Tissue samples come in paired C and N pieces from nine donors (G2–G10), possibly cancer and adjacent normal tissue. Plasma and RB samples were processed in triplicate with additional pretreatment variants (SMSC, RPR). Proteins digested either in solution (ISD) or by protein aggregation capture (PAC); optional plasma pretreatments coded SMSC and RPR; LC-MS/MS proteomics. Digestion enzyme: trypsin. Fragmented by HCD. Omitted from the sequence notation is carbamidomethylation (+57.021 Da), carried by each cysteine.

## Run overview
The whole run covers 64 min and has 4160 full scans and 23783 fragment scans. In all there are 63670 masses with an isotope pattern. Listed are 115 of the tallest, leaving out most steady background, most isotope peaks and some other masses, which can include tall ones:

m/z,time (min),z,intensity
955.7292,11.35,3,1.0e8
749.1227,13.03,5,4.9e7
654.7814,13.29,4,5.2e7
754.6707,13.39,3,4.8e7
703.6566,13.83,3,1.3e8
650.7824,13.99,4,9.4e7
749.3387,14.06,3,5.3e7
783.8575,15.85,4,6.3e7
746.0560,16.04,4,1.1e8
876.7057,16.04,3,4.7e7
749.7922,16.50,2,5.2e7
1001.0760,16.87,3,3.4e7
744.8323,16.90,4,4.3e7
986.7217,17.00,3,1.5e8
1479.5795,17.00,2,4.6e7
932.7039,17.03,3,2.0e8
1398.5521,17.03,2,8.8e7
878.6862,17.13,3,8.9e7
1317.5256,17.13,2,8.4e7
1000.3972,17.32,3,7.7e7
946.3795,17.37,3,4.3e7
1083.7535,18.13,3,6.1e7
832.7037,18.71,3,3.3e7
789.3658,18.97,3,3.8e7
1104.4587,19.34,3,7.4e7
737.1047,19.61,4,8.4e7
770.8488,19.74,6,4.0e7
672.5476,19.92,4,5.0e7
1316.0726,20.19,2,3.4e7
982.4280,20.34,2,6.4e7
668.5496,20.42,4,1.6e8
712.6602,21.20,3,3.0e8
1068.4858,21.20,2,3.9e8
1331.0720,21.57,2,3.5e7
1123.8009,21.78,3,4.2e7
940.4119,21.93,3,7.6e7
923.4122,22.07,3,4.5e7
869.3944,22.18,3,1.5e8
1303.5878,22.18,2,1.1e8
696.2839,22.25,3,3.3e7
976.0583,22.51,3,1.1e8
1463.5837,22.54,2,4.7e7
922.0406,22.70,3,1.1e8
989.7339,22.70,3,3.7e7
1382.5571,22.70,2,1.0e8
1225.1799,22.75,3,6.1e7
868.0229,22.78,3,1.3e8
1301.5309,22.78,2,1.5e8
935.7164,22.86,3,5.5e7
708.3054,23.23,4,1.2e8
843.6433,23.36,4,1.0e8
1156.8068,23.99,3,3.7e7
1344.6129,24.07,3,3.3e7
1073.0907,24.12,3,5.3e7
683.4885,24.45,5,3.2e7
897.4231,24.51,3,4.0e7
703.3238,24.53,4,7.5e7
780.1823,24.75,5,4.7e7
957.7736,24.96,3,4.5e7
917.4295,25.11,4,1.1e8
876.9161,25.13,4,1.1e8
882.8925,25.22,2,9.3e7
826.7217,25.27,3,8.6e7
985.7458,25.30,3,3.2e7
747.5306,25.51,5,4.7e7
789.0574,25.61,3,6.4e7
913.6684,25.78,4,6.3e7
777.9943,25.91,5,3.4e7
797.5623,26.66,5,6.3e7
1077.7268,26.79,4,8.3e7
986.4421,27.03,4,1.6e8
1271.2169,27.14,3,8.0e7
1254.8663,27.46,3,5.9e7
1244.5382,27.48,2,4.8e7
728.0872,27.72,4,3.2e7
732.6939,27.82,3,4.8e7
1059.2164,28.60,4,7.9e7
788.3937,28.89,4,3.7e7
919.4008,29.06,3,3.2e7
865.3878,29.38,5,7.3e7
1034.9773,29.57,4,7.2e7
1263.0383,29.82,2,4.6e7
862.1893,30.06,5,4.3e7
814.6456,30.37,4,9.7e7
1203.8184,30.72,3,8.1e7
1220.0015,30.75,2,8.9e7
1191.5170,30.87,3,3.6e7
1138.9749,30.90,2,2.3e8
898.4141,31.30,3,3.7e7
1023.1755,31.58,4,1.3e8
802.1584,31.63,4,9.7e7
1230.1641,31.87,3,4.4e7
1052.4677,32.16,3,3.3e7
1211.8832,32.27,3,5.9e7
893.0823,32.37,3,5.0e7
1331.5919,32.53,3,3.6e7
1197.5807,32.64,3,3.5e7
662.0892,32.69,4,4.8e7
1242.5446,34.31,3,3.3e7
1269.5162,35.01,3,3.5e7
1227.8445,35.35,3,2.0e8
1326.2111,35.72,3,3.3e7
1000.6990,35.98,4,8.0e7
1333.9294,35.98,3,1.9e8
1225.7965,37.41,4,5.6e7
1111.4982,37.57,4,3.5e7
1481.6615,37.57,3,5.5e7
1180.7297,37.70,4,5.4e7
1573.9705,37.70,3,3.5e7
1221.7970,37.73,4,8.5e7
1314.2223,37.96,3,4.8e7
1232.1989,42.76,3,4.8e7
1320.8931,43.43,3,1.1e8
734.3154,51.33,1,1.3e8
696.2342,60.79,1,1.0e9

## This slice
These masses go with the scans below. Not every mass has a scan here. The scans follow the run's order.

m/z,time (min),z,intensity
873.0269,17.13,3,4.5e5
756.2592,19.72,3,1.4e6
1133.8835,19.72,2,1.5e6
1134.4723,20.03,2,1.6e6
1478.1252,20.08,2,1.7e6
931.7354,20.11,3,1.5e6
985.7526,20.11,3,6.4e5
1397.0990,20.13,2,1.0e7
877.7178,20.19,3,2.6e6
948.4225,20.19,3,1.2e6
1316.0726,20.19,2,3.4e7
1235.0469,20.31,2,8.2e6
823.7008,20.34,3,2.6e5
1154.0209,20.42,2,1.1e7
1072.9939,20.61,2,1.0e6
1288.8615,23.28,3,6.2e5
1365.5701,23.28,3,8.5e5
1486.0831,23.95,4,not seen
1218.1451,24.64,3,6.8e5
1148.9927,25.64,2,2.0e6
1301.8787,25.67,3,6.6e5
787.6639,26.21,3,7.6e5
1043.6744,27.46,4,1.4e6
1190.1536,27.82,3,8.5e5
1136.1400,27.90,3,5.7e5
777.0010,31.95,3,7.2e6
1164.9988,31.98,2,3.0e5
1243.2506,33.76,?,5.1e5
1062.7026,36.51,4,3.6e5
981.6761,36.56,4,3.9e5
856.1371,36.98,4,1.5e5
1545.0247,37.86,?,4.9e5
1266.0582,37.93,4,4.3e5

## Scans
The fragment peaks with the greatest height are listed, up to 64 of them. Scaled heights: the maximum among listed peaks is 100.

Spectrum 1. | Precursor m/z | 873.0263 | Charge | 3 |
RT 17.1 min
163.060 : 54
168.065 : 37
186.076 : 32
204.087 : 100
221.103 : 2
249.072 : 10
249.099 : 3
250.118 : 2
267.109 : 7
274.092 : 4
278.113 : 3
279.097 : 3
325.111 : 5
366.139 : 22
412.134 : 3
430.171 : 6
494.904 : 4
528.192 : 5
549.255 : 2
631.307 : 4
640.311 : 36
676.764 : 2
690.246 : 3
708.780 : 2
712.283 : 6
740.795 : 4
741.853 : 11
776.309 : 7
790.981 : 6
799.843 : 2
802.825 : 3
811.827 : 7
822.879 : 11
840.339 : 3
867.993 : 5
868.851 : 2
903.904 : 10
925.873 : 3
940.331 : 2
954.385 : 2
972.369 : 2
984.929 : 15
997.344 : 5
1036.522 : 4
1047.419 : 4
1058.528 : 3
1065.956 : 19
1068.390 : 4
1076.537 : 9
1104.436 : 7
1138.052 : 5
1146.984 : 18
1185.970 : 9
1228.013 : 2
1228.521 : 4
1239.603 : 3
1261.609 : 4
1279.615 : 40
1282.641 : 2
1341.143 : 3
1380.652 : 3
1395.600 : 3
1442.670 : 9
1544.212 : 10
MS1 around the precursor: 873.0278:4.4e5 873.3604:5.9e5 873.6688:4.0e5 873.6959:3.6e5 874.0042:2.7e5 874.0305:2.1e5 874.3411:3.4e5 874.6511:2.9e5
Fragment matches:
168.065,ox HexNAc-2H2O
186.076,ox HexNAc-H2O
204.087,ox HexNAc
249.099,b2-H2O
267.109,b2
366.139,ox HexHexNAc
430.171,b3
494.904,Y2 3+
528.192,ox Hex2HexNAc
640.311,Y1 2+
741.853,Y2 2+
822.879,Y3 2+
903.904,Y4 2+
984.929,Y5 2+
1076.537,Y0
1279.615,Y1
Ranked matches: {"EHYLSSVN[Glycan:HexNAc2Hex7]K": 0.90}

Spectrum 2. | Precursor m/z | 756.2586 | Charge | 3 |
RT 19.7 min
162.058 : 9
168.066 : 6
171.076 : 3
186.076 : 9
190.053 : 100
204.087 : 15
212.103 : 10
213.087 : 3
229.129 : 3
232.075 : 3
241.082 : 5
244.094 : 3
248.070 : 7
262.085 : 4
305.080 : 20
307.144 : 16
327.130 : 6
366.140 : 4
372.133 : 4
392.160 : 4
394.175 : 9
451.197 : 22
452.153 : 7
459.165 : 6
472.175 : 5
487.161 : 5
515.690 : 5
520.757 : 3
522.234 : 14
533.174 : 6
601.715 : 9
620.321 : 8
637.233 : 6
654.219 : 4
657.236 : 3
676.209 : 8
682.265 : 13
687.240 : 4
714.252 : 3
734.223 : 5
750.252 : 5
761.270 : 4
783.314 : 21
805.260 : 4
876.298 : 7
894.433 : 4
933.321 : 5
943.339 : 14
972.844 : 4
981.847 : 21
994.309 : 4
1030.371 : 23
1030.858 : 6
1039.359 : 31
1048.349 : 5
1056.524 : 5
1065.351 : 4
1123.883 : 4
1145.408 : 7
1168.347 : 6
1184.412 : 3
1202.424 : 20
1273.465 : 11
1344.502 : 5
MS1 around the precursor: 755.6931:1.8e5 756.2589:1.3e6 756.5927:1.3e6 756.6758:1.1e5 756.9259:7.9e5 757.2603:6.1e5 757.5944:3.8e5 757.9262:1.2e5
Fragment matches:
162.058,a1
190.053,b1
212.103,int(PN)
213.087,int(DP)
232.075,int(CA)
241.082,b2-CH4SO
244.094,int(AGD)
248.070,int(CS)
262.085,int(CT)
305.080,b2
307.144,y2
327.130,int(DPN)
372.133,int(PNC)
392.160,y7 2+
394.175,y3
451.197,y4
459.165,int(PNCS)
472.175,y8 2+
487.161,int(DPNC)
515.690,y9 2+
522.234,y5
601.715,y11 2+
637.233,y12 2+
676.209,b5
682.265,y6
750.252,p-H2O 3+
783.314,y7
876.298,y16 2+
933.321,y17 2+
943.339,y8
972.844,y18-H2O 2+
981.847,y18 2+
994.309,b8
1030.371,y9
1039.359,y19 2+
1065.351,b9
1145.408,y10
1184.412,y11-H2O
1202.424,y11
1273.465,y12
1344.502,y13
Ranked matches: {"[Acetyl]-M[Oxidation]DPNCSCAAGDSCTCAGSCK": 0.99}

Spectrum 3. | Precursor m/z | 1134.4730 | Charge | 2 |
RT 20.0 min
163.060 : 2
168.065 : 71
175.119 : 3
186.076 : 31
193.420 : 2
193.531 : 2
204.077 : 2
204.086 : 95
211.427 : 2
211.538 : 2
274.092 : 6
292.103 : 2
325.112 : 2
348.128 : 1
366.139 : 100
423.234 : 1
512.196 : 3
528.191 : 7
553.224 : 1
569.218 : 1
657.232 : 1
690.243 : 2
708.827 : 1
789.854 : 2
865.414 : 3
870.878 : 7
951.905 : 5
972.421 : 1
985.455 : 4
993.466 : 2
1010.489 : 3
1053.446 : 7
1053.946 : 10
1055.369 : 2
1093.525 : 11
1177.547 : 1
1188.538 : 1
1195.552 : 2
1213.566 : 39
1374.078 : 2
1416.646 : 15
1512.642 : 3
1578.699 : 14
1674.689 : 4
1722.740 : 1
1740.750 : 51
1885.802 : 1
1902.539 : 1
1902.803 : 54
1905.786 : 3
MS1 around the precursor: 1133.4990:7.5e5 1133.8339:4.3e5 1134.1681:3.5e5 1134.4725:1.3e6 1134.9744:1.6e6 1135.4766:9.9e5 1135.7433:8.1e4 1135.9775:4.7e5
Fragment matches:
168.065,ox HexNAc-2H2O
175.119,y1
186.076,ox HexNAc-H2O
204.086,ox HexNAc
366.139,ox HexHexNAc
423.234,y3
528.191,ox Hex2HexNAc
708.827,Y2 2+
789.854,Y3 2+
870.878,Y4 2+
951.905,Y5 2+
1010.489,Y0
1213.566,Y1
1416.646,Y2
1578.699,Y3
1740.750,Y4
1902.803,Y5
Ranked matches: {"LDGSTNFTR, glycosylated (about 1257 Da of glycan, composition uncertain)": 0.90}

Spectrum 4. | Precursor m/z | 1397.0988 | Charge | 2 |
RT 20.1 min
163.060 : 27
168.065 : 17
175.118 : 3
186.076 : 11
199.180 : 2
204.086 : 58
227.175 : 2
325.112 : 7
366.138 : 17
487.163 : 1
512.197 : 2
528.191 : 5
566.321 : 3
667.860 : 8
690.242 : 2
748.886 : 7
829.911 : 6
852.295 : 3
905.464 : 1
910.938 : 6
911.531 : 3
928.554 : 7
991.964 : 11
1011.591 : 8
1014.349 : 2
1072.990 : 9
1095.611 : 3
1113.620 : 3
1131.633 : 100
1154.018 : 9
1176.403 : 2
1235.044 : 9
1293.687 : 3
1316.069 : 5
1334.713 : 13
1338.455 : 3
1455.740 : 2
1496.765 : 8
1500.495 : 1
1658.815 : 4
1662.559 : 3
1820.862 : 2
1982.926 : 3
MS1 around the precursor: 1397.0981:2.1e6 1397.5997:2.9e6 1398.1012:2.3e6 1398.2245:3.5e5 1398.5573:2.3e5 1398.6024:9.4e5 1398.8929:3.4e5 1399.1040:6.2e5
Fragment matches:
168.065,ox HexNAc-2H2O
175.118,y1
186.076,ox HexNAc-H2O
199.180,a2
204.086,ox HexNAc
227.175,b2
366.138,ox HexHexNAc
528.191,ox Hex2HexNAc
566.321,Y1 2+
667.860,Y2 2+
748.886,Y3 2+
829.911,Y4 2+
910.938,Y5 2+
928.554,Y0
1131.633,Y1
1334.713,Y2
1496.765,Y3
1658.815,Y4
1820.862,Y5
Ranked matches: {"IILNQTAR carrying about 1865 Da of N-glycan of unsettled composition": 0.90}

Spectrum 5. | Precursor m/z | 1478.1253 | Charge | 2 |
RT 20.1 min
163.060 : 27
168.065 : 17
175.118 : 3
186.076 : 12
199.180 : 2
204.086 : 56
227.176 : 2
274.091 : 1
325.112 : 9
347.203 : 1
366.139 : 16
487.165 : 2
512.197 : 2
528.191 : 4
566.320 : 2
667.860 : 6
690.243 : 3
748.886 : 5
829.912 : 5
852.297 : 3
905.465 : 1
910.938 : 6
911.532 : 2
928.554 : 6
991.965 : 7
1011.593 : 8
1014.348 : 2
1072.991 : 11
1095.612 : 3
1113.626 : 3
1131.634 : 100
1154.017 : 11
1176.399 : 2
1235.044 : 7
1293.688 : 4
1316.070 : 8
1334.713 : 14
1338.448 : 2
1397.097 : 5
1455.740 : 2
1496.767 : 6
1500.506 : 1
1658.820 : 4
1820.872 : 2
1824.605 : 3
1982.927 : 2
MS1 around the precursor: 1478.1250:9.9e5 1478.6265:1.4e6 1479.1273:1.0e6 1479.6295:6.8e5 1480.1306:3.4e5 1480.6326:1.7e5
Fragment matches:
168.065,ox HexNAc-2H2O
175.118,y1
186.076,ox HexNAc-H2O
199.180,a2
204.086,ox HexNAc
227.176,b2
347.203,y3
366.139,ox HexHexNAc
528.191,ox Hex2HexNAc
566.320,Y1 2+
667.860,Y2 2+
748.886,Y3 2+
829.912,Y4 2+
910.938,Y5 2+
928.554,Y0
1131.634,Y1
1334.713,Y2
1496.767,Y3
1658.820,Y4
1820.872,Y5
Ranked matches: {"IILNQTAR, glycosylated (about 2027 Da of glycan, composition uncertain)": 0.90}

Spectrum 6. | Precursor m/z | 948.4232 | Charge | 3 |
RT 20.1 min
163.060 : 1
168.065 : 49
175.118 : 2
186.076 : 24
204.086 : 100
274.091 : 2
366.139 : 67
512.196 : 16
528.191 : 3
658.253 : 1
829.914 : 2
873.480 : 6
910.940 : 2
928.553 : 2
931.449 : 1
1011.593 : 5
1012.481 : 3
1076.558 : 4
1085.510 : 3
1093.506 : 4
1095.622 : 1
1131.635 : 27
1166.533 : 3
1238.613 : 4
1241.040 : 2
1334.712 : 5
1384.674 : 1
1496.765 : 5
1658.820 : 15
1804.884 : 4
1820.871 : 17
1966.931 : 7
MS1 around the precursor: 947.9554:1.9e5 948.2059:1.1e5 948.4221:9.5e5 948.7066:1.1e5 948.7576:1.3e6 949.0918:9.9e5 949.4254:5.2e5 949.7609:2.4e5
Fragment matches: none made
Ranked matches: not identified

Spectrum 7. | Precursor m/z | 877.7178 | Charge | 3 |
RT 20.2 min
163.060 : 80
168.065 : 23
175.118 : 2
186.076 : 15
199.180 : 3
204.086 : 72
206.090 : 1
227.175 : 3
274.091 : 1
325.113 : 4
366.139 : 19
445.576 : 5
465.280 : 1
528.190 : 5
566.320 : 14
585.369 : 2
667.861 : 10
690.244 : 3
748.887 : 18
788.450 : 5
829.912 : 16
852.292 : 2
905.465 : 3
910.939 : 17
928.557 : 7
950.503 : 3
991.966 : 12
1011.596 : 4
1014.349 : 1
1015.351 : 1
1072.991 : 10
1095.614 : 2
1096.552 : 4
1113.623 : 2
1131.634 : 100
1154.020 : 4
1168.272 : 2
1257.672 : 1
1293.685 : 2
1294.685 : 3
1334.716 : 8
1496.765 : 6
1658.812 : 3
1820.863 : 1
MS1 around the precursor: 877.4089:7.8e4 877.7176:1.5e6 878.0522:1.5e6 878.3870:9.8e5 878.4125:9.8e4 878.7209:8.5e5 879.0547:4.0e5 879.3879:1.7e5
Fragment matches:
168.065,ox HexNAc-2H2O
175.118,y1
186.076,ox HexNAc-H2O
199.180,a2
204.086,ox HexNAc
227.175,b2
366.139,ox HexHexNAc
445.576,Y2 3+
528.190,ox Hex2HexNAc
566.320,Y1 2+
667.861,Y2 2+
748.887,Y3 2+
829.912,Y4 2+
910.939,Y5 2+
928.557,Y0
1131.634,Y1
1334.716,Y2
1496.765,Y3
1658.812,Y4
1820.863,Y5
Ranked matches: {"IILN[Glycan:HexNAc2Hex8]QTAR": 0.90}

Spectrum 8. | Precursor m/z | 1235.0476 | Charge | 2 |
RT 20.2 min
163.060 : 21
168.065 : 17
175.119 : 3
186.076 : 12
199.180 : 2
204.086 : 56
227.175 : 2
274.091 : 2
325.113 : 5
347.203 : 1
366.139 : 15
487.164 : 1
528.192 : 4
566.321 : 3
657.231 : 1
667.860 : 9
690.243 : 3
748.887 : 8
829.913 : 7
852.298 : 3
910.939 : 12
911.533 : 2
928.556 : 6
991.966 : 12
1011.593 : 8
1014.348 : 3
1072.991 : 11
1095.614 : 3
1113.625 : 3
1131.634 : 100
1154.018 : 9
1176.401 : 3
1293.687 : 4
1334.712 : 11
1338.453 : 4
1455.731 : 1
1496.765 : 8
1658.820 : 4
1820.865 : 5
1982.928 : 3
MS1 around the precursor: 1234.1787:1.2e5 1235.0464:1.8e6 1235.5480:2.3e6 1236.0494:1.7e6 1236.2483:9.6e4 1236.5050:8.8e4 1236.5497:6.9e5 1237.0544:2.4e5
Fragment matches:
168.065,ox HexNAc-2H2O
175.119,y1
186.076,ox HexNAc-H2O
199.180,a2
204.086,ox HexNAc
227.175,b2
347.203,y3
366.139,ox HexHexNAc
528.192,ox Hex2HexNAc
566.321,Y1 2+
667.860,Y2 2+
748.887,Y3 2+
829.913,Y4 2+
910.939,Y5 2+
928.556,Y0
1131.634,Y1
1334.712,Y2
1496.765,Y3
1658.820,Y4
1820.865,Y5
Ranked matches: {"IILN[Glycan:HexNAc2Hex7]QTAR": 0.90}

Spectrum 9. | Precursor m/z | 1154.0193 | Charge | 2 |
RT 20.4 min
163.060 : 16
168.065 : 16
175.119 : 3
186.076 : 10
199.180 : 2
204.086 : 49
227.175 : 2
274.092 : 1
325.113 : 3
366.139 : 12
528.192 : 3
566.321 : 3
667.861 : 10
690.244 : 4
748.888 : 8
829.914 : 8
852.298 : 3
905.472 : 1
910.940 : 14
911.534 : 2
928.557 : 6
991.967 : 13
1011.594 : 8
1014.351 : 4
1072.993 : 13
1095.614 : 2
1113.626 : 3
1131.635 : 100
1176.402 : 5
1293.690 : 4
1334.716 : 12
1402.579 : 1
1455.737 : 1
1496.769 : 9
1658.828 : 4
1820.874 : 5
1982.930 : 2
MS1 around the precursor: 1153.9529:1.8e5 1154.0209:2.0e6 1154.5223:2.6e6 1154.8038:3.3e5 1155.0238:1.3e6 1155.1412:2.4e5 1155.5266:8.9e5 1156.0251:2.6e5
Fragment matches:
168.065,ox HexNAc-2H2O
175.119,y1
186.076,ox HexNAc-H2O
199.180,a2
204.086,ox HexNAc
227.175,b2
366.139,ox HexHexNAc
528.192,ox Hex2HexNAc
566.321,Y1 2+
667.861,Y2 2+
748.888,Y3 2+
829.914,Y4 2+
910.940,Y5 2+
928.557,Y0
1131.635,Y1
1334.716,Y2
1496.769,Y3
1658.828,Y4
1820.874,Y5
Ranked matches: {"IILN[Glycan:HexNAc2Hex6]QTAR": 0.90}

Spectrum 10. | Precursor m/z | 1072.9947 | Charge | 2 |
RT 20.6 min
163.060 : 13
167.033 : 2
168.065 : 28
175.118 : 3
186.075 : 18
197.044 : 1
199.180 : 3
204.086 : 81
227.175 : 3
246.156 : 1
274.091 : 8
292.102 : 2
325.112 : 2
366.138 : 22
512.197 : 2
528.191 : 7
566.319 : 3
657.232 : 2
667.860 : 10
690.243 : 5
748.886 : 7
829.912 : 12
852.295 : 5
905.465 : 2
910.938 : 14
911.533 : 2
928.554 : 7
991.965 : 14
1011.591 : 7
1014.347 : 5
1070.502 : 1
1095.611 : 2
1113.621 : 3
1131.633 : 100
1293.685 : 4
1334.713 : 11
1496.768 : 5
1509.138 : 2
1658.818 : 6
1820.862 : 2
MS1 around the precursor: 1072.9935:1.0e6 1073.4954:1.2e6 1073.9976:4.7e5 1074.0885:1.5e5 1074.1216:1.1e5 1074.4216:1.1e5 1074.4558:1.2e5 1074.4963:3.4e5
Fragment matches:
168.065,ox HexNAc-2H2O
175.118,y1
186.075,ox HexNAc-H2O
199.180,a2
204.086,ox HexNAc
227.175,b2
246.156,y2
366.138,ox HexHexNAc
528.191,ox Hex2HexNAc
566.319,Y1 2+
667.860,Y2 2+
748.886,Y3 2+
829.912,Y4 2+
910.938,Y5 2+
928.554,Y0
1131.633,Y1
1334.713,Y2
1496.768,Y3
1658.818,Y4
1820.862,Y5
Ranked matches: {"IILNQTAR plus an N-glycan near 1216 Da; its composition is open": 0.90}

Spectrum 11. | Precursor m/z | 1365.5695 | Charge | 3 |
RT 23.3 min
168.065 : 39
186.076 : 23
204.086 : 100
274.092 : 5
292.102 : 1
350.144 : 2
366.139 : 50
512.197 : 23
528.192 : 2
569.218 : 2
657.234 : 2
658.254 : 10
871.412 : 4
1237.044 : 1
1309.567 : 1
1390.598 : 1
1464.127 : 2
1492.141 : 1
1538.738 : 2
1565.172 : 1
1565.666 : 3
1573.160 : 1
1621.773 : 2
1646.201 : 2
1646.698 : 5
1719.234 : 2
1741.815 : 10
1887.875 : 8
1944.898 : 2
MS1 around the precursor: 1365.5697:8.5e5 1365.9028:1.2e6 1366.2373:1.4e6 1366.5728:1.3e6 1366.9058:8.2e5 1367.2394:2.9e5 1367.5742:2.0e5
Fragment matches: none made
Ranked matches: no confident match

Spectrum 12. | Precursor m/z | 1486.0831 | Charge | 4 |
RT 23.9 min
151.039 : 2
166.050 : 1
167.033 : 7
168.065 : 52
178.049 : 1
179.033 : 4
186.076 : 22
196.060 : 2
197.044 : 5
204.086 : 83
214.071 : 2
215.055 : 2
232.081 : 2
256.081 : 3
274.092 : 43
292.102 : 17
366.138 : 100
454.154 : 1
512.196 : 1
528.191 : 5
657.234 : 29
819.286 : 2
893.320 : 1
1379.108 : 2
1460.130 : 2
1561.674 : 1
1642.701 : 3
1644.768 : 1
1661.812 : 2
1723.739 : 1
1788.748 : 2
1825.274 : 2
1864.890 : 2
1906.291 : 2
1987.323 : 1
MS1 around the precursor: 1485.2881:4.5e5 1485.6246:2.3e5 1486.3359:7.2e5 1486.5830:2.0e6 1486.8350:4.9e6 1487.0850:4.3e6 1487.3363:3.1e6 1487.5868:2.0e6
Fragment matches: none made
Ranked matches: unknown

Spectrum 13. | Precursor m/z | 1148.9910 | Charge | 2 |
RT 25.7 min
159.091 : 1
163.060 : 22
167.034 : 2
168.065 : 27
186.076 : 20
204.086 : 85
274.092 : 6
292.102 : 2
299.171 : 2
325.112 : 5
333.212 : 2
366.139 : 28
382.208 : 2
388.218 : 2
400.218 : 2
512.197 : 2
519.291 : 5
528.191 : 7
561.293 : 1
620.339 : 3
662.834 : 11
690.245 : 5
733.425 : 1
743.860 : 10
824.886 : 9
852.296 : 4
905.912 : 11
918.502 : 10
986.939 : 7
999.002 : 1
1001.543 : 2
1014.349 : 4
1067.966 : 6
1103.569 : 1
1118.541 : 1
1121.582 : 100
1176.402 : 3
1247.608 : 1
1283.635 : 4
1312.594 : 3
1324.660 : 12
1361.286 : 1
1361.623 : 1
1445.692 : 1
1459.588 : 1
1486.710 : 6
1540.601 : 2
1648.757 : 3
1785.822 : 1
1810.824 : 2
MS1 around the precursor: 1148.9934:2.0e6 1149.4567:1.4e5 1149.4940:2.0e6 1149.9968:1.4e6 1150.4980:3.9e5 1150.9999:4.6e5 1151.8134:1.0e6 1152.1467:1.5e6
Fragment matches:
159.091,W immonium
168.065,ox HexNAc-2H2O
186.076,ox HexNAc-H2O
204.086,ox HexNAc
299.171,b3
333.212,y3
366.139,ox HexHexNAc
382.208,b4-H2O
400.218,b4
519.291,y4
528.191,ox Hex2HexNAc
561.293,Y1 2+
620.339,y5
662.834,Y2 2+
733.425,y6
743.860,Y3 2+
824.886,Y4 2+
905.912,Y5 2+
918.502,Y0
1121.582,Y1
1324.660,Y2
1486.710,Y3
1648.757,Y4
1810.824,Y5
Ranked matches: {"ANLTWSVK, glycosylated (about 1378 Da of glycan, composition uncertain)": 0.90}

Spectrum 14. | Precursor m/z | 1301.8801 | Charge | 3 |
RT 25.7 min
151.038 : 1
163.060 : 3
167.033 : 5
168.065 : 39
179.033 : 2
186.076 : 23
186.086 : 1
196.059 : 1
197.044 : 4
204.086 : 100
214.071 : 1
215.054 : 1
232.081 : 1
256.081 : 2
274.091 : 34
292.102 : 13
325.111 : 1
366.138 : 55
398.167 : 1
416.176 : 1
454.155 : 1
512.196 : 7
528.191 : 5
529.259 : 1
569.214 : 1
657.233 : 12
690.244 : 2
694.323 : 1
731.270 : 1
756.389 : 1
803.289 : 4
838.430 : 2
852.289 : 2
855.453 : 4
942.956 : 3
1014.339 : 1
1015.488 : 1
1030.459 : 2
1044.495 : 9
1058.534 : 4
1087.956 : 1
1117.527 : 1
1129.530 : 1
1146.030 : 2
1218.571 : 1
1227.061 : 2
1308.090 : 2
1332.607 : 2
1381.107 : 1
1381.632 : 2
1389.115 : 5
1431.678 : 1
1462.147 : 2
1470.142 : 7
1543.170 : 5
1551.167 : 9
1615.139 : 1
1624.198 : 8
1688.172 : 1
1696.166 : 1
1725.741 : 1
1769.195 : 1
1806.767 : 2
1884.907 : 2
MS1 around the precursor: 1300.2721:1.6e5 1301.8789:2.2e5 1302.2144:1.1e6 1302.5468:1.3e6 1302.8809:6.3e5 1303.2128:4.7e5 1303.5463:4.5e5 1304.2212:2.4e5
Fragment matches:
168.065,ox HexNAc-2H2O
186.076,ox HexNAc-H2O
186.086,b2
204.086,ox HexNAc
274.091,ox NeuAc-H2O
292.102,ox NeuAc
366.138,ox HexHexNAc
398.167,b4-H2O
416.176,b4
512.196,ox HexHexNAcFuc
528.191,ox Hex2HexNAc
529.259,b5
657.233,ox HexHexNAcNeuAc
756.389,b7
838.430,y8-NH3
855.453,y8
942.956,Y0 2+
1015.488,y9
1030.459,b9
1044.495,Y1 2+
1117.527,Y1+Fuc 2+
1129.530,y10
1146.030,Y2 2+
1227.061,Y3 2+
1308.090,Y4 2+
1389.115,Y5 2+
1884.907,Y0
Ranked matches: {"GQTEIQVNCPPAVTEN[Glycan:HexNAc3Hex6Fuc1NeuAc1]K": 0.90}

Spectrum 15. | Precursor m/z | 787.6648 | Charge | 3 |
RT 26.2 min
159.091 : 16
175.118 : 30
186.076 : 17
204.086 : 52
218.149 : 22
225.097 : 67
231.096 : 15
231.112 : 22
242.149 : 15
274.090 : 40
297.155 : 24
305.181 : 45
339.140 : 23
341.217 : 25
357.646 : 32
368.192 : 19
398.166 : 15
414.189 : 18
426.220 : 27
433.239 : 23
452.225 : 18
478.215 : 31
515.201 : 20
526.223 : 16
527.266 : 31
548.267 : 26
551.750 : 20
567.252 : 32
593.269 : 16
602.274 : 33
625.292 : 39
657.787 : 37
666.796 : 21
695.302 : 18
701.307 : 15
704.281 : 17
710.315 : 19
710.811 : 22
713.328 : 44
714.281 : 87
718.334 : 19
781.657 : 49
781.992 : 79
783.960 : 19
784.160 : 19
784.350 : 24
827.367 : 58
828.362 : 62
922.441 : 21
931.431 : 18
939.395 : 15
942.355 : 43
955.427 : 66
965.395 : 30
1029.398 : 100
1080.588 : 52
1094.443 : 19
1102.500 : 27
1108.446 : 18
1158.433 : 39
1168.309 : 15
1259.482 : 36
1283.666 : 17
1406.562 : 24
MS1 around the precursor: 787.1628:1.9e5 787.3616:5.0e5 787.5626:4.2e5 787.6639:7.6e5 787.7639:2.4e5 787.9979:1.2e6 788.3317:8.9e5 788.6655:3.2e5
Fragment matches:
218.149,y2
225.097,b2
231.096,int(TE)
242.149,int(IQ)
305.181,y3
339.140,b3
357.646,b6 2+
414.189,b7 2+
433.239,y4
452.225,b4
478.215,b8 2+
515.201,y9 2+
548.267,y5
551.750,b9 2+
567.252,b5
593.269,b10-H2O 2+
602.274,b10 2+
657.787,b11-H2O 2+
666.796,b11 2+
695.302,y6
701.307,b12-H2O 2+
710.315,b12 2+
710.811,b12 2+ 13C
714.281,b6
718.334,y7-CH4SO
781.657,p-H2O 3+
781.992,p-NH3 3+
827.367,b7
942.355,y8
955.427,b8
965.395,y9-CH4SO
1029.398,y9
1094.443,y10-CH4SO
1102.500,b9
1158.433,y10
1259.482,y11
1406.562,y12
Ranked matches: {"SHNLDM[Oxidation]IQFTESCSM[Oxidation]DQSAK": 0.99}
Apparently also in the isolation window: VPGGGEQPAQPNGWQYHSPSRPGSTAFPSQDGETGGHR (5+, m/z 786.96): y1 175.118, b5 368.192, y4 426.220, y5 527.266, b7 625.292, y7 713.328, y8 828.362

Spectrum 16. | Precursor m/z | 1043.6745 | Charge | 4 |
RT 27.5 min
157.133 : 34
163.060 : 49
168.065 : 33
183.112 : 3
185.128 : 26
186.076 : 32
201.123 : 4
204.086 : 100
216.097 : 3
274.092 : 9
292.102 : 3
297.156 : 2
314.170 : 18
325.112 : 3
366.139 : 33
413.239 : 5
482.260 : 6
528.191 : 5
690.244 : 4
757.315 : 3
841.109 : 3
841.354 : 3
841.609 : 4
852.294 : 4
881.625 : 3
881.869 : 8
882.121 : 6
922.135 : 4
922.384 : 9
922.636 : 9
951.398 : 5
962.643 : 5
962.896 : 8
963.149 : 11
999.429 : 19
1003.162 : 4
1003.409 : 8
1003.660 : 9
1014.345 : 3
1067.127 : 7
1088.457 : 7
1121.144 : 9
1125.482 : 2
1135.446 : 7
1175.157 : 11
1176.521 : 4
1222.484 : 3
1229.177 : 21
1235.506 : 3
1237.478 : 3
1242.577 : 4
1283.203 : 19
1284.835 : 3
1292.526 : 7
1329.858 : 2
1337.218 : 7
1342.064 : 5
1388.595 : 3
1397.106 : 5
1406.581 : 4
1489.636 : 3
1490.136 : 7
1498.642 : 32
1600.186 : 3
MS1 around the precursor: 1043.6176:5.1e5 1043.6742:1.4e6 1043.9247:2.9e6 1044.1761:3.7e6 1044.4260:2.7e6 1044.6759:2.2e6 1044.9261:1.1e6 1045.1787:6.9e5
Fragment matches:
157.133,a2
168.065,ox HexNAc-2H2O
183.112,int(TV-H2O)
185.128,b2
186.076,ox HexNAc-H2O
201.123,int(TV)
204.086,ox HexNAc
216.097,int(NT)
314.170,b3
366.139,ox HexHexNAc
413.239,b4
482.260,y4
528.191,ox Hex2HexNAc
757.315,y6
841.109,Y3 4+
841.354,Y3 4+ 13C
841.609,Y3 4+ 13C2
881.625,Y4 4+
881.869,Y4 4+ 13C
882.121,Y4 4+ 13C2
922.135,Y5 4+
922.384,Y5 4+ 13C
922.636,Y5 4+ 13C2
951.398,y8
999.429,Y1 3+
1067.127,Y2 3+
1088.457,y9
1121.144,Y3 3+
1175.157,Y4 3+
1229.177,Y5 3+
1397.106,Y0 2+
1498.642,Y1 2+
1600.186,Y2 2+
Ranked matches: {"ALEVNTVTCQLNCSDHGHCDSFTK plus an N-glycan near 1378 Da; its composition is open": 0.90}

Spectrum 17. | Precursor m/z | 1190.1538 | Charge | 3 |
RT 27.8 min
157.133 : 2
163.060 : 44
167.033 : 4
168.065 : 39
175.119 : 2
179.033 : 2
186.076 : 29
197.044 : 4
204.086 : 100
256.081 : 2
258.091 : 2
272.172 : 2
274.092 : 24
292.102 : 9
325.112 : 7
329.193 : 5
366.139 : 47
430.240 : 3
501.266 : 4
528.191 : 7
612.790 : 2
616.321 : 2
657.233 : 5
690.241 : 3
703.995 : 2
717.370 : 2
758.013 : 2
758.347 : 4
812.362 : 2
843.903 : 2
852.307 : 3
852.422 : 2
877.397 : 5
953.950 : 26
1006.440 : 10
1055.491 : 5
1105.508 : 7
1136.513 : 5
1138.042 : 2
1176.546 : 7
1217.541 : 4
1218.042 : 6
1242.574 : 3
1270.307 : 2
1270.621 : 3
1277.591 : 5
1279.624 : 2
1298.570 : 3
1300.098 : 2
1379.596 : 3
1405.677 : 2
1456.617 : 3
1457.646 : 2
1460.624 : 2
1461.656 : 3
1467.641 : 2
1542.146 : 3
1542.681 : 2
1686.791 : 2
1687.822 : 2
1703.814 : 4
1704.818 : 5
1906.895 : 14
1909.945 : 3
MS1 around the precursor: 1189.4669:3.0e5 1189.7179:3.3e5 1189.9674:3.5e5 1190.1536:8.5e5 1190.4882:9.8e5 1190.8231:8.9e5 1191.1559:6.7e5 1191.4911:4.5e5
Fragment matches:
157.133,a2
168.065,ox HexNAc-2H2O
175.119,y1
186.076,ox HexNAc-H2O
204.086,ox HexNAc
272.172,y2
329.193,y3
366.139,ox HexHexNAc
430.240,y4
528.191,ox Hex2HexNAc
616.321,y5
703.995,Y2 3+
717.370,y6
758.013,Y3 3+
758.347,Y3 3+ 13C
877.397,y7
953.950,Y1 2+
1006.440,y8
1055.491,Y2 2+
1105.508,y9
1136.513,Y3 2+
1176.546,y10
1217.541,Y4 2+
1218.042,Y4 2+ 13C
1277.591,y11
1298.570,Y5 2+
1703.814,Y0
1704.818,Y0 13C
1906.895,Y1
Ranked matches: {"AINQTAVECTWTGPR with an N-glycan of about 1865 Da, composition not settled": 0.90}

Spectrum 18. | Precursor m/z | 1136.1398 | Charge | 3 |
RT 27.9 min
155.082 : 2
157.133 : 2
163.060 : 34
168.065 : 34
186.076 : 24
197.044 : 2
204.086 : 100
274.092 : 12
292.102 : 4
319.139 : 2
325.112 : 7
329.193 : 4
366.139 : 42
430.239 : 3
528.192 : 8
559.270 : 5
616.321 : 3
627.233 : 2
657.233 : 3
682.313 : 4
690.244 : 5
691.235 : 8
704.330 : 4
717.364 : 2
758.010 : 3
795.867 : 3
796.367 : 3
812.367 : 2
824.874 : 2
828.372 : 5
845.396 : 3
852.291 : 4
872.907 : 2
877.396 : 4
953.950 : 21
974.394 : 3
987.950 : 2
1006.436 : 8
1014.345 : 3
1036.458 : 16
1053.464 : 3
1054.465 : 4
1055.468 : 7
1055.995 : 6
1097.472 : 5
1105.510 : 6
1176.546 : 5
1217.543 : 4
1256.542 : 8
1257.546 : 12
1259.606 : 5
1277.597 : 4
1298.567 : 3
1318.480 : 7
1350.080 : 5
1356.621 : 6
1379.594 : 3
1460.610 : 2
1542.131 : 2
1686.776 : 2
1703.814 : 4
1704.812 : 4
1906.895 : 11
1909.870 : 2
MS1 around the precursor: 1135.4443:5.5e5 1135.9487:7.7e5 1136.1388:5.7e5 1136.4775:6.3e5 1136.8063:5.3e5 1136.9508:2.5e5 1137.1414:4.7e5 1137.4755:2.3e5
Fragment matches:
155.082,int(GP)
157.133,a2
168.065,ox HexNAc-2H2O
186.076,ox HexNAc-H2O
204.086,ox HexNAc
329.193,y3
366.139,ox HexHexNAc
430.239,y4
528.192,ox Hex2HexNAc
616.321,y5
717.364,y6
758.010,Y3 3+
877.396,y7
953.950,Y1 2+
1006.436,y8
1105.510,y9
1176.546,y10
1217.543,Y4 2+
1257.546,b11-NH3
1277.597,y11
1298.567,Y5 2+
1703.814,Y0
1704.812,Y0 13C
1906.895,Y1
Ranked matches: {"AINQTAVECTWTGPR with an N-glycan of about 1703 Da, composition not settled": 0.90}

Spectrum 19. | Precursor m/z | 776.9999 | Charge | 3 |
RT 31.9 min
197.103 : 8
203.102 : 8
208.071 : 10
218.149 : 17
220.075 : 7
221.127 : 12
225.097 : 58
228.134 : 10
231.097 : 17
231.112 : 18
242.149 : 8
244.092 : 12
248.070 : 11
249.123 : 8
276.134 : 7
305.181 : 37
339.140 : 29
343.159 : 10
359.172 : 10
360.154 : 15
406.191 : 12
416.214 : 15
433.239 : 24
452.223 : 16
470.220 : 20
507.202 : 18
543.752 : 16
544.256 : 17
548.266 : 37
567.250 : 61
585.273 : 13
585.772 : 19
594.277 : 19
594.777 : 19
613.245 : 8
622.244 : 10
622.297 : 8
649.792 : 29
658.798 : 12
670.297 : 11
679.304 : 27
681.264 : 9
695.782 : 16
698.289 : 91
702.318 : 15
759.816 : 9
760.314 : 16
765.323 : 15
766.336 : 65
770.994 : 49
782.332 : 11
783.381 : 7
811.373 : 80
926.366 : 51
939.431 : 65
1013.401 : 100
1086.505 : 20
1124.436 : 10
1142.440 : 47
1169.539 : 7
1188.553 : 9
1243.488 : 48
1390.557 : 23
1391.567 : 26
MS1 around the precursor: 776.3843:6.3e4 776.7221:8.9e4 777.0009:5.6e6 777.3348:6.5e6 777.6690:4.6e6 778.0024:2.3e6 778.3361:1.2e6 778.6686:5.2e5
Relative to scan 15, the neutral mass is about 31.99 Da lighter. The peaks in common include that scan's b2, b3, b4, b5, y2, y3, y4 and y5.
Fragment matches:
197.103,a2
203.102,int(TE-CO)
218.149,y2
220.075,int(SC-CO)
221.127,int(FT-CO)
225.097,b2
228.134,int(NL)
231.097,int(TE)
231.112,int(FT-H2O)
242.149,int(IQ)
244.092,int(DQ)
248.070,int(SC)
249.123,int(FT)
276.134,int(QF)
305.181,y3
339.140,b3
343.159,int(NLD)
360.154,int(LDM)
406.191,b7 2+
416.214,y4-NH3
433.239,y4
452.223,b4
470.220,b8 2+
507.202,y9 2+
543.752,b9 2+
544.256,b9 2+ 13C
548.266,y5
567.250,b5
585.273,b10-H2O 2+
585.772,b10-H2O 2+ 13C
594.277,b10 2+
594.777,b10 2+ 13C
613.245,y11-H2O 2+
622.244,y11 2+
649.792,b11-H2O 2+
658.798,b11 2+
670.297,a6
679.304,y6
681.264,b6-NH3
695.782,y12 2+
698.289,b6
702.318,b12 2+
759.816,y13 2+
760.314,y13 2+ 13C
766.336,y7
770.994,p-H2O 3+
782.332,b13 2+
783.381,a7
811.373,b7
926.366,y8
939.431,b8
1013.401,y9
1086.505,b9
1124.436,y10-H2O
1142.440,y10
1169.539,b10-H2O
1243.488,y11
1390.557,y12
1391.567,y12 13C
Ranked matches: {"SHNLDMIQFTESCSMDQSAK": 0.99}

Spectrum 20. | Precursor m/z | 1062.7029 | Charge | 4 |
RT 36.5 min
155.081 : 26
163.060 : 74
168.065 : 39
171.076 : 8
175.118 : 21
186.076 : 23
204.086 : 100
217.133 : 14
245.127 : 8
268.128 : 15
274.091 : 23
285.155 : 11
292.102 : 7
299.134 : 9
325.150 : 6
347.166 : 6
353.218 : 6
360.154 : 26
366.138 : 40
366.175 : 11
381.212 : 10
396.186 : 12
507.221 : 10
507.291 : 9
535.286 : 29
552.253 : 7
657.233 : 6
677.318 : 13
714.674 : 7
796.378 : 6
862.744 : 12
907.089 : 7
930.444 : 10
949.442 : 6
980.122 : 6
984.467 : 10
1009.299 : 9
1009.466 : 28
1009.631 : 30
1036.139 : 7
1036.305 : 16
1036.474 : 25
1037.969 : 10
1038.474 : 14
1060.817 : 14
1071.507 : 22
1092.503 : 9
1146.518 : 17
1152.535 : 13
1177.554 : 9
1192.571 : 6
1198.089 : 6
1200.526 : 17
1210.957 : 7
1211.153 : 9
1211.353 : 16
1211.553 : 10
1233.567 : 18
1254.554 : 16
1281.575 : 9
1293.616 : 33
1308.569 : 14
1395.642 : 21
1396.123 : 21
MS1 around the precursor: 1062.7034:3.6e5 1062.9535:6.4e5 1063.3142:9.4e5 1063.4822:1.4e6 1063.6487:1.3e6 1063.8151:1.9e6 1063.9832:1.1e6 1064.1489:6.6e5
Fragment matches:
168.065,ox HexNAc-2H2O
175.118,y1
186.076,ox HexNAc-H2O
204.086,ox HexNAc
366.138,ox HexHexNAc
366.175,b3
552.253,b4
796.378,b6
862.744,Y1 3+
930.444,Y2 3+
984.467,Y3 3+
1038.474,Y4 3+
1092.503,Y5 3+
1293.616,Y1 2+
1395.642,b12-H2O
Ranked matches: {"LDHWLMSNSSELMITHALER with an N-glycan of about 1865 Da, composition not settled": 0.90}

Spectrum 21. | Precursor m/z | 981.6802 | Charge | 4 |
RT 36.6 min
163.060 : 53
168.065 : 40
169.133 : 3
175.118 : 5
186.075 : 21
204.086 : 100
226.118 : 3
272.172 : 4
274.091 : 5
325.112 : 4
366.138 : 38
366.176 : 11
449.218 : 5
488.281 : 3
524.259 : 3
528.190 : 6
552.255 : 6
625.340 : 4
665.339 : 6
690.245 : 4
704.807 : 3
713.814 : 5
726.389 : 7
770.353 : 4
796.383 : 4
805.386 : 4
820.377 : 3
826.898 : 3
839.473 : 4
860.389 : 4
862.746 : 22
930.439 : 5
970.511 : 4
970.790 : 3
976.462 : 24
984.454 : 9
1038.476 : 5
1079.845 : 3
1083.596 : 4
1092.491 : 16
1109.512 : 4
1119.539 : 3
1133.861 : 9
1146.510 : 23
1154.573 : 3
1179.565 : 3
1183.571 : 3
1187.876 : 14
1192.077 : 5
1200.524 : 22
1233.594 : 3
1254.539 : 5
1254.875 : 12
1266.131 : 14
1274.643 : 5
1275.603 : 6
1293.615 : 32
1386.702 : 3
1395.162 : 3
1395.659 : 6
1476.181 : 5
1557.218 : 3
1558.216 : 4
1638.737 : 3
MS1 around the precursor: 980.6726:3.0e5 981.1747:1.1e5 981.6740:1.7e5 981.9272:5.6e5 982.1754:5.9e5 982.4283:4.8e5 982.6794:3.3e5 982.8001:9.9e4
Fragment matches:
168.065,ox HexNAc-2H2O
175.118,y1
186.075,ox HexNAc-H2O
204.086,ox HexNAc
366.138,ox HexHexNAc
366.176,b3
488.281,y4
524.259,a4
528.190,ox Hex2HexNAc
552.255,b4
625.340,y5
665.339,b5
726.389,y6
796.383,b6
820.377,b14-H2O 2+
839.473,y7
862.746,Y1 3+
930.439,Y2 3+
970.511,y8
984.454,Y3 3+
1038.476,Y4 3+
1083.596,y9
1092.491,Y5 3+
1192.077,Y0 2+
1293.615,Y1 2+
1386.702,y12
1395.162,Y2 2+
1395.659,Y2 2+ 13C
1476.181,Y3 2+
1557.218,Y4 2+
Ranked matches: {"LDHWLMSNSSELMITHALER with an N-glycan of about 1541 Da, composition not settled": 0.90}

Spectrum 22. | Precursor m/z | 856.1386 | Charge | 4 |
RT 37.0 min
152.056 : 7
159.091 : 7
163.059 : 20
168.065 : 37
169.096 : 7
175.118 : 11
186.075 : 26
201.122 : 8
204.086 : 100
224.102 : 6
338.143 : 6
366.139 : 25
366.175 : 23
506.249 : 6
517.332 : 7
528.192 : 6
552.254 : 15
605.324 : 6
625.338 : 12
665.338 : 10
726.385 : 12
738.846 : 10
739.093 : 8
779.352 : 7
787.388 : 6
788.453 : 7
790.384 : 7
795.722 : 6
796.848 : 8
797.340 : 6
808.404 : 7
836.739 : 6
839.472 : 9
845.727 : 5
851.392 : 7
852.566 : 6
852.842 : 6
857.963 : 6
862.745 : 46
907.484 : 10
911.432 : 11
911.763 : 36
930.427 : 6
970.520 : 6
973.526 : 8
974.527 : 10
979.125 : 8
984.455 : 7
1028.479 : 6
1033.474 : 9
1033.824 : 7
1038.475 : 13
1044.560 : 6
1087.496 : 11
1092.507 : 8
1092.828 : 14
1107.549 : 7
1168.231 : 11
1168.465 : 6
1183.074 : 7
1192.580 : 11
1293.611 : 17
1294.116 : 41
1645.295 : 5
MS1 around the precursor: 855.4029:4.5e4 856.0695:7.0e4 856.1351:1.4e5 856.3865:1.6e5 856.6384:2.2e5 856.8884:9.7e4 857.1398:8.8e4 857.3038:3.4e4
Fragment matches:
159.091,W immonium
168.065,ox HexNAc-2H2O
175.118,y1
186.075,ox HexNAc-H2O
201.122,a2
204.086,ox HexNAc
366.139,ox HexHexNAc
366.175,b3
528.192,ox Hex2HexNAc
552.254,b4
625.338,y5
665.338,b5
726.385,y6
839.472,y7
851.392,y15-NH3 2+
862.745,Y1 3+
911.432,Y1+Fuc 3+
979.125,Y2+Fuc 3+
984.455,Y3 3+
1038.475,Y4 3+
1293.611,Y1 2+
1294.116,Y1 2+ 13C
Ranked matches: {"LDHWLMSN[Glycan:HexNAc2Hex3Fuc1]SSELMITHALER": 0.90}

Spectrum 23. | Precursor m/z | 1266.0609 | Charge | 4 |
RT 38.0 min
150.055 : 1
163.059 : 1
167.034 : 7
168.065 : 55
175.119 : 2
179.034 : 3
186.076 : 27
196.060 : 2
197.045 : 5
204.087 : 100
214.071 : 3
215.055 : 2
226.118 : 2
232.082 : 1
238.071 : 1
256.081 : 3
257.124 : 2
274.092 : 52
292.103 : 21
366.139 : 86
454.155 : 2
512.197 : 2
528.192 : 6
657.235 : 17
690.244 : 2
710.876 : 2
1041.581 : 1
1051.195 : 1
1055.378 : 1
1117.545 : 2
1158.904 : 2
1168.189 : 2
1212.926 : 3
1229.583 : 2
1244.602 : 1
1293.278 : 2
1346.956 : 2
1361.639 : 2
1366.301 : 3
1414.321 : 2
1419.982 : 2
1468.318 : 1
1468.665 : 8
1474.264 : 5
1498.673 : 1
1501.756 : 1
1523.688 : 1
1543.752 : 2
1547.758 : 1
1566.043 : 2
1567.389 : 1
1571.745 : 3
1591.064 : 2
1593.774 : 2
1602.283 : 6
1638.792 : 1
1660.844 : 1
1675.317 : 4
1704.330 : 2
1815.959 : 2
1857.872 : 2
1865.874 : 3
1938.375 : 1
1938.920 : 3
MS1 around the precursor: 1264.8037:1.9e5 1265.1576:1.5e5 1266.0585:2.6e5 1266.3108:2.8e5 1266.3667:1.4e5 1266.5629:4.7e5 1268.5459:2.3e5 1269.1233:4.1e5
Fragment matches: none made
Ranked matches: no confident match

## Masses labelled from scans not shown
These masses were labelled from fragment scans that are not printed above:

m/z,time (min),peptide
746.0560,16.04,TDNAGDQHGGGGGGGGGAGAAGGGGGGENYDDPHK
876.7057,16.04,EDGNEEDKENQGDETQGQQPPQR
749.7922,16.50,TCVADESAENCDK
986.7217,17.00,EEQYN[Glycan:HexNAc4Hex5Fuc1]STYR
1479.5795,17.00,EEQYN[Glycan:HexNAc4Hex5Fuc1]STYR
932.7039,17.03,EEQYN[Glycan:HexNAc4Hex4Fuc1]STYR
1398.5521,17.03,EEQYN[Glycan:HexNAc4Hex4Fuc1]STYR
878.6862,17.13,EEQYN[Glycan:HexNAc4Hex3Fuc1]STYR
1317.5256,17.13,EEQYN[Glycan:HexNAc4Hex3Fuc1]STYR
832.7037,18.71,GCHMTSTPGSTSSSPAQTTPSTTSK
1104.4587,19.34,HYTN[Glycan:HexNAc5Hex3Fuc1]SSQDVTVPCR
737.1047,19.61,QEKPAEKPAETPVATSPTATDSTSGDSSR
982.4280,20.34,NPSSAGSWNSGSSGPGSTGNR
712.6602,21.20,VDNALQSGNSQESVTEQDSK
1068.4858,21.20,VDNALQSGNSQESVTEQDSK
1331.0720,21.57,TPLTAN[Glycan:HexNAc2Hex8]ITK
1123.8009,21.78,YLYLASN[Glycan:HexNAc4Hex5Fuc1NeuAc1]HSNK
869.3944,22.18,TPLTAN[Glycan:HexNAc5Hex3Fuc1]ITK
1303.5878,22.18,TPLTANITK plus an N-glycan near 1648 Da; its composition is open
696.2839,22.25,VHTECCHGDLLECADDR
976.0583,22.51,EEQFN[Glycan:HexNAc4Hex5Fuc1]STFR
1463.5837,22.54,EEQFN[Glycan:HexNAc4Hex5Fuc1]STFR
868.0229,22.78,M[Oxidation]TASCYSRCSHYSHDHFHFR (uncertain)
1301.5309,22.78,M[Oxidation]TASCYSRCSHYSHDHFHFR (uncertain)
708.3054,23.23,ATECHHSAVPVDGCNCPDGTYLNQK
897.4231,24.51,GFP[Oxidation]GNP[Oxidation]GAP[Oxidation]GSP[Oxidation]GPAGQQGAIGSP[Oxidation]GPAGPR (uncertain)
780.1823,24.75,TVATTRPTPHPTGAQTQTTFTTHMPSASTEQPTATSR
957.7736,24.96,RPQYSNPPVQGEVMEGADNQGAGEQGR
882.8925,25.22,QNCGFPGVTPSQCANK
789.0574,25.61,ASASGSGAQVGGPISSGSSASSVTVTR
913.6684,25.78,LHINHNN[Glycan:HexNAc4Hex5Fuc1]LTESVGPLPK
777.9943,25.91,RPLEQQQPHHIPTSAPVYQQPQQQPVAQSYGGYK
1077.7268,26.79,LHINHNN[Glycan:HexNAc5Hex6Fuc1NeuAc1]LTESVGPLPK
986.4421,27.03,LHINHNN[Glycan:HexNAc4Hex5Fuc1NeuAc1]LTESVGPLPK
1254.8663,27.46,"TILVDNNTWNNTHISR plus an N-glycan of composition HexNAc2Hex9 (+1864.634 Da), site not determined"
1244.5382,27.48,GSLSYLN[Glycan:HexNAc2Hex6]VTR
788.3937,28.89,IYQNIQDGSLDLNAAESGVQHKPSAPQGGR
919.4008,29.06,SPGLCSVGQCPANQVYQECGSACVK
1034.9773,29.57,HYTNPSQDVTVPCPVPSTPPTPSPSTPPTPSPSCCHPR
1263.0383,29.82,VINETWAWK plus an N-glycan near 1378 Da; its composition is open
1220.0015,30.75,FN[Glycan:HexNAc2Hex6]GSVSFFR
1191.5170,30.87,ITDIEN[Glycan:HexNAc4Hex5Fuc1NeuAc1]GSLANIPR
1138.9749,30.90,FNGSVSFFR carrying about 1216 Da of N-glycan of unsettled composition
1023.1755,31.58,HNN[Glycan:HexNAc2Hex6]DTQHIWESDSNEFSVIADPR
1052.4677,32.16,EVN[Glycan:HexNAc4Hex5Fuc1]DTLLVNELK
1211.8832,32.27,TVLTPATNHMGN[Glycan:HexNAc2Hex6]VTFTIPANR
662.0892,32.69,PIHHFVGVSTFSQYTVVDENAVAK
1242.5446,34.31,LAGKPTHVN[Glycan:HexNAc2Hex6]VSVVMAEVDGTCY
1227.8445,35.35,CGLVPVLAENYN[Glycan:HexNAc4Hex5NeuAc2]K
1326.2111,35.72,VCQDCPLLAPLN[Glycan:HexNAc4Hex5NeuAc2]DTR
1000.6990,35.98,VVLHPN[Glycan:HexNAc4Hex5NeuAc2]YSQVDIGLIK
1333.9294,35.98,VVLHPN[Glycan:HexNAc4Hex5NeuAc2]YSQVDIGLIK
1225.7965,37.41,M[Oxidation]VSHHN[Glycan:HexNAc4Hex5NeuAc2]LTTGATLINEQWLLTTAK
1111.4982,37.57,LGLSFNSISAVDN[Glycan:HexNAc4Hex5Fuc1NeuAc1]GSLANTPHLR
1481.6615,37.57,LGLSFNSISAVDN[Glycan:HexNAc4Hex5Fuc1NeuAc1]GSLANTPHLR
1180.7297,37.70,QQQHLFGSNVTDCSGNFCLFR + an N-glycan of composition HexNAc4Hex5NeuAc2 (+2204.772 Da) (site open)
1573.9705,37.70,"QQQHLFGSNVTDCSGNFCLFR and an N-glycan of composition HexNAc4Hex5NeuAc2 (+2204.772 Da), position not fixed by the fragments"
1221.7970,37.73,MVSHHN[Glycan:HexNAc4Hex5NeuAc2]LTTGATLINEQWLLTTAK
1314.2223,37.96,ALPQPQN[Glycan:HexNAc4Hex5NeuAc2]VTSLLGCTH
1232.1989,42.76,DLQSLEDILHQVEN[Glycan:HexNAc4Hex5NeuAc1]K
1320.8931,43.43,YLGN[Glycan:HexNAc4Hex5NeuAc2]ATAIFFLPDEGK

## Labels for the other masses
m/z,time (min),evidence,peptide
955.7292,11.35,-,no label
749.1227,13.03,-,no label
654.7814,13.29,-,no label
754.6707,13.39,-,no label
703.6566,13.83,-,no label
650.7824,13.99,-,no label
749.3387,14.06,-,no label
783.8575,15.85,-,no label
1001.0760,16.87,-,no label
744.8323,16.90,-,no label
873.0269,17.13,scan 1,EHYLSSVN[Glycan:HexNAc2Hex7]K
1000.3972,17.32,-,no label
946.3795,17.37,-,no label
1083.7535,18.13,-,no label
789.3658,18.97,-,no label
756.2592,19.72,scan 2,[Acetyl]-M[Oxidation]DPNCSCAAGDSCTCAGSCK
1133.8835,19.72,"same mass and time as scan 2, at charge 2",[Acetyl]-M[Oxidation]DPNCSCAAGDSCTCAGSCK
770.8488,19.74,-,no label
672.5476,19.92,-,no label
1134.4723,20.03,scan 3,LDGSTNFTR carrying about 1257 Da of N-glycan of unsettled composition
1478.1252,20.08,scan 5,IILNQTAR plus an N-glycan near 2027 Da; its composition is open
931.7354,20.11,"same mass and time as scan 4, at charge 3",IILNQTAR carrying about 1865 Da of N-glycan of unsettled composition
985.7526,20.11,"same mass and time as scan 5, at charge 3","IILNQTAR, glycosylated (about 2027 Da of glycan, composition uncertain)"
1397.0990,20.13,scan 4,"IILNQTAR with an N-glycan of about 1865 Da, composition not settled"
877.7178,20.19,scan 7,IILN[Glycan:HexNAc2Hex8]QTAR
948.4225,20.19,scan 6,no label
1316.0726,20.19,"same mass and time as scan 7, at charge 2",IILN[Glycan:HexNAc2Hex8]QTAR
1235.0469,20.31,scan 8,IILN[Glycan:HexNAc2Hex7]QTAR
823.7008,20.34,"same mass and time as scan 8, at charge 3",IILN[Glycan:HexNAc2Hex7]QTAR
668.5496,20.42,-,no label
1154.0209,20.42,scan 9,IILN[Glycan:HexNAc2Hex6]QTAR
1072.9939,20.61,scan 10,IILNQTAR plus an N-glycan near 1216 Da; its composition is open
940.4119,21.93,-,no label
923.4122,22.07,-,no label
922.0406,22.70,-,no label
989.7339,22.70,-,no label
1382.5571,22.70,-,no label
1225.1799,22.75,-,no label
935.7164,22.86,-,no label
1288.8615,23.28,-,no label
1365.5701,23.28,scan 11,no label
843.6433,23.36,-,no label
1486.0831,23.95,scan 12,no label
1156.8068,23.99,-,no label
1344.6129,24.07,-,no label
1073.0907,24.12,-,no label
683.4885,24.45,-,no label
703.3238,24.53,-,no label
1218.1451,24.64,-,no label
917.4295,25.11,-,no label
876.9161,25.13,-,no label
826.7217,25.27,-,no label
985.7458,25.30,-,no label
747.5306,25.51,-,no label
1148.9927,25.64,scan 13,"ANLTWSVK, glycosylated (about 1378 Da of glycan, composition uncertain)"
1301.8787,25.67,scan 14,GQTEIQVNCPPAVTEN[Glycan:HexNAc3Hex6Fuc1NeuAc1]K
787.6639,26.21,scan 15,SHNLDM[Oxidation]IQFTESCSM[Oxidation]DQSAK
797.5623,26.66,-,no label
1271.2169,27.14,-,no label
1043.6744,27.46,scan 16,"ALEVNTVTCQLNCSDHGHCDSFTK with an N-glycan of about 1378 Da, composition not settled"
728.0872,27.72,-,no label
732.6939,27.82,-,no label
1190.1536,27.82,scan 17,"AINQTAVECTWTGPR, glycosylated (about 1865 Da of glycan, composition uncertain)"
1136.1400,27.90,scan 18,AINQTAVECTWTGPR plus an N-glycan near 1703 Da; its composition is open
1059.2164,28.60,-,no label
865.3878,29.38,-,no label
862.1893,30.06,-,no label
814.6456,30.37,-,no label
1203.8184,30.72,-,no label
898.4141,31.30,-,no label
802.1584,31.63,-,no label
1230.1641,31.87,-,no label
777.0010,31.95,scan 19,SHNLDMIQFTESCSMDQSAK
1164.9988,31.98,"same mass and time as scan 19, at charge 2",SHNLDMIQFTESCSMDQSAK
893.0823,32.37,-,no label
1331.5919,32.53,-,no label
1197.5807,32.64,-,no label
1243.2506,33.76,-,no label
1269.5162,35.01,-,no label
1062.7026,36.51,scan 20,LDHWLMSNSSELMITHALER plus an N-glycan near 1865 Da; its composition is open
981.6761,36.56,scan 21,LDHWLMSNSSELMITHALER plus an N-glycan near 1541 Da; its composition is open
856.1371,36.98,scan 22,LDHWLMSN[Glycan:HexNAc2Hex3Fuc1]SSELMITHALER
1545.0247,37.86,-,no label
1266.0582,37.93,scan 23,no label
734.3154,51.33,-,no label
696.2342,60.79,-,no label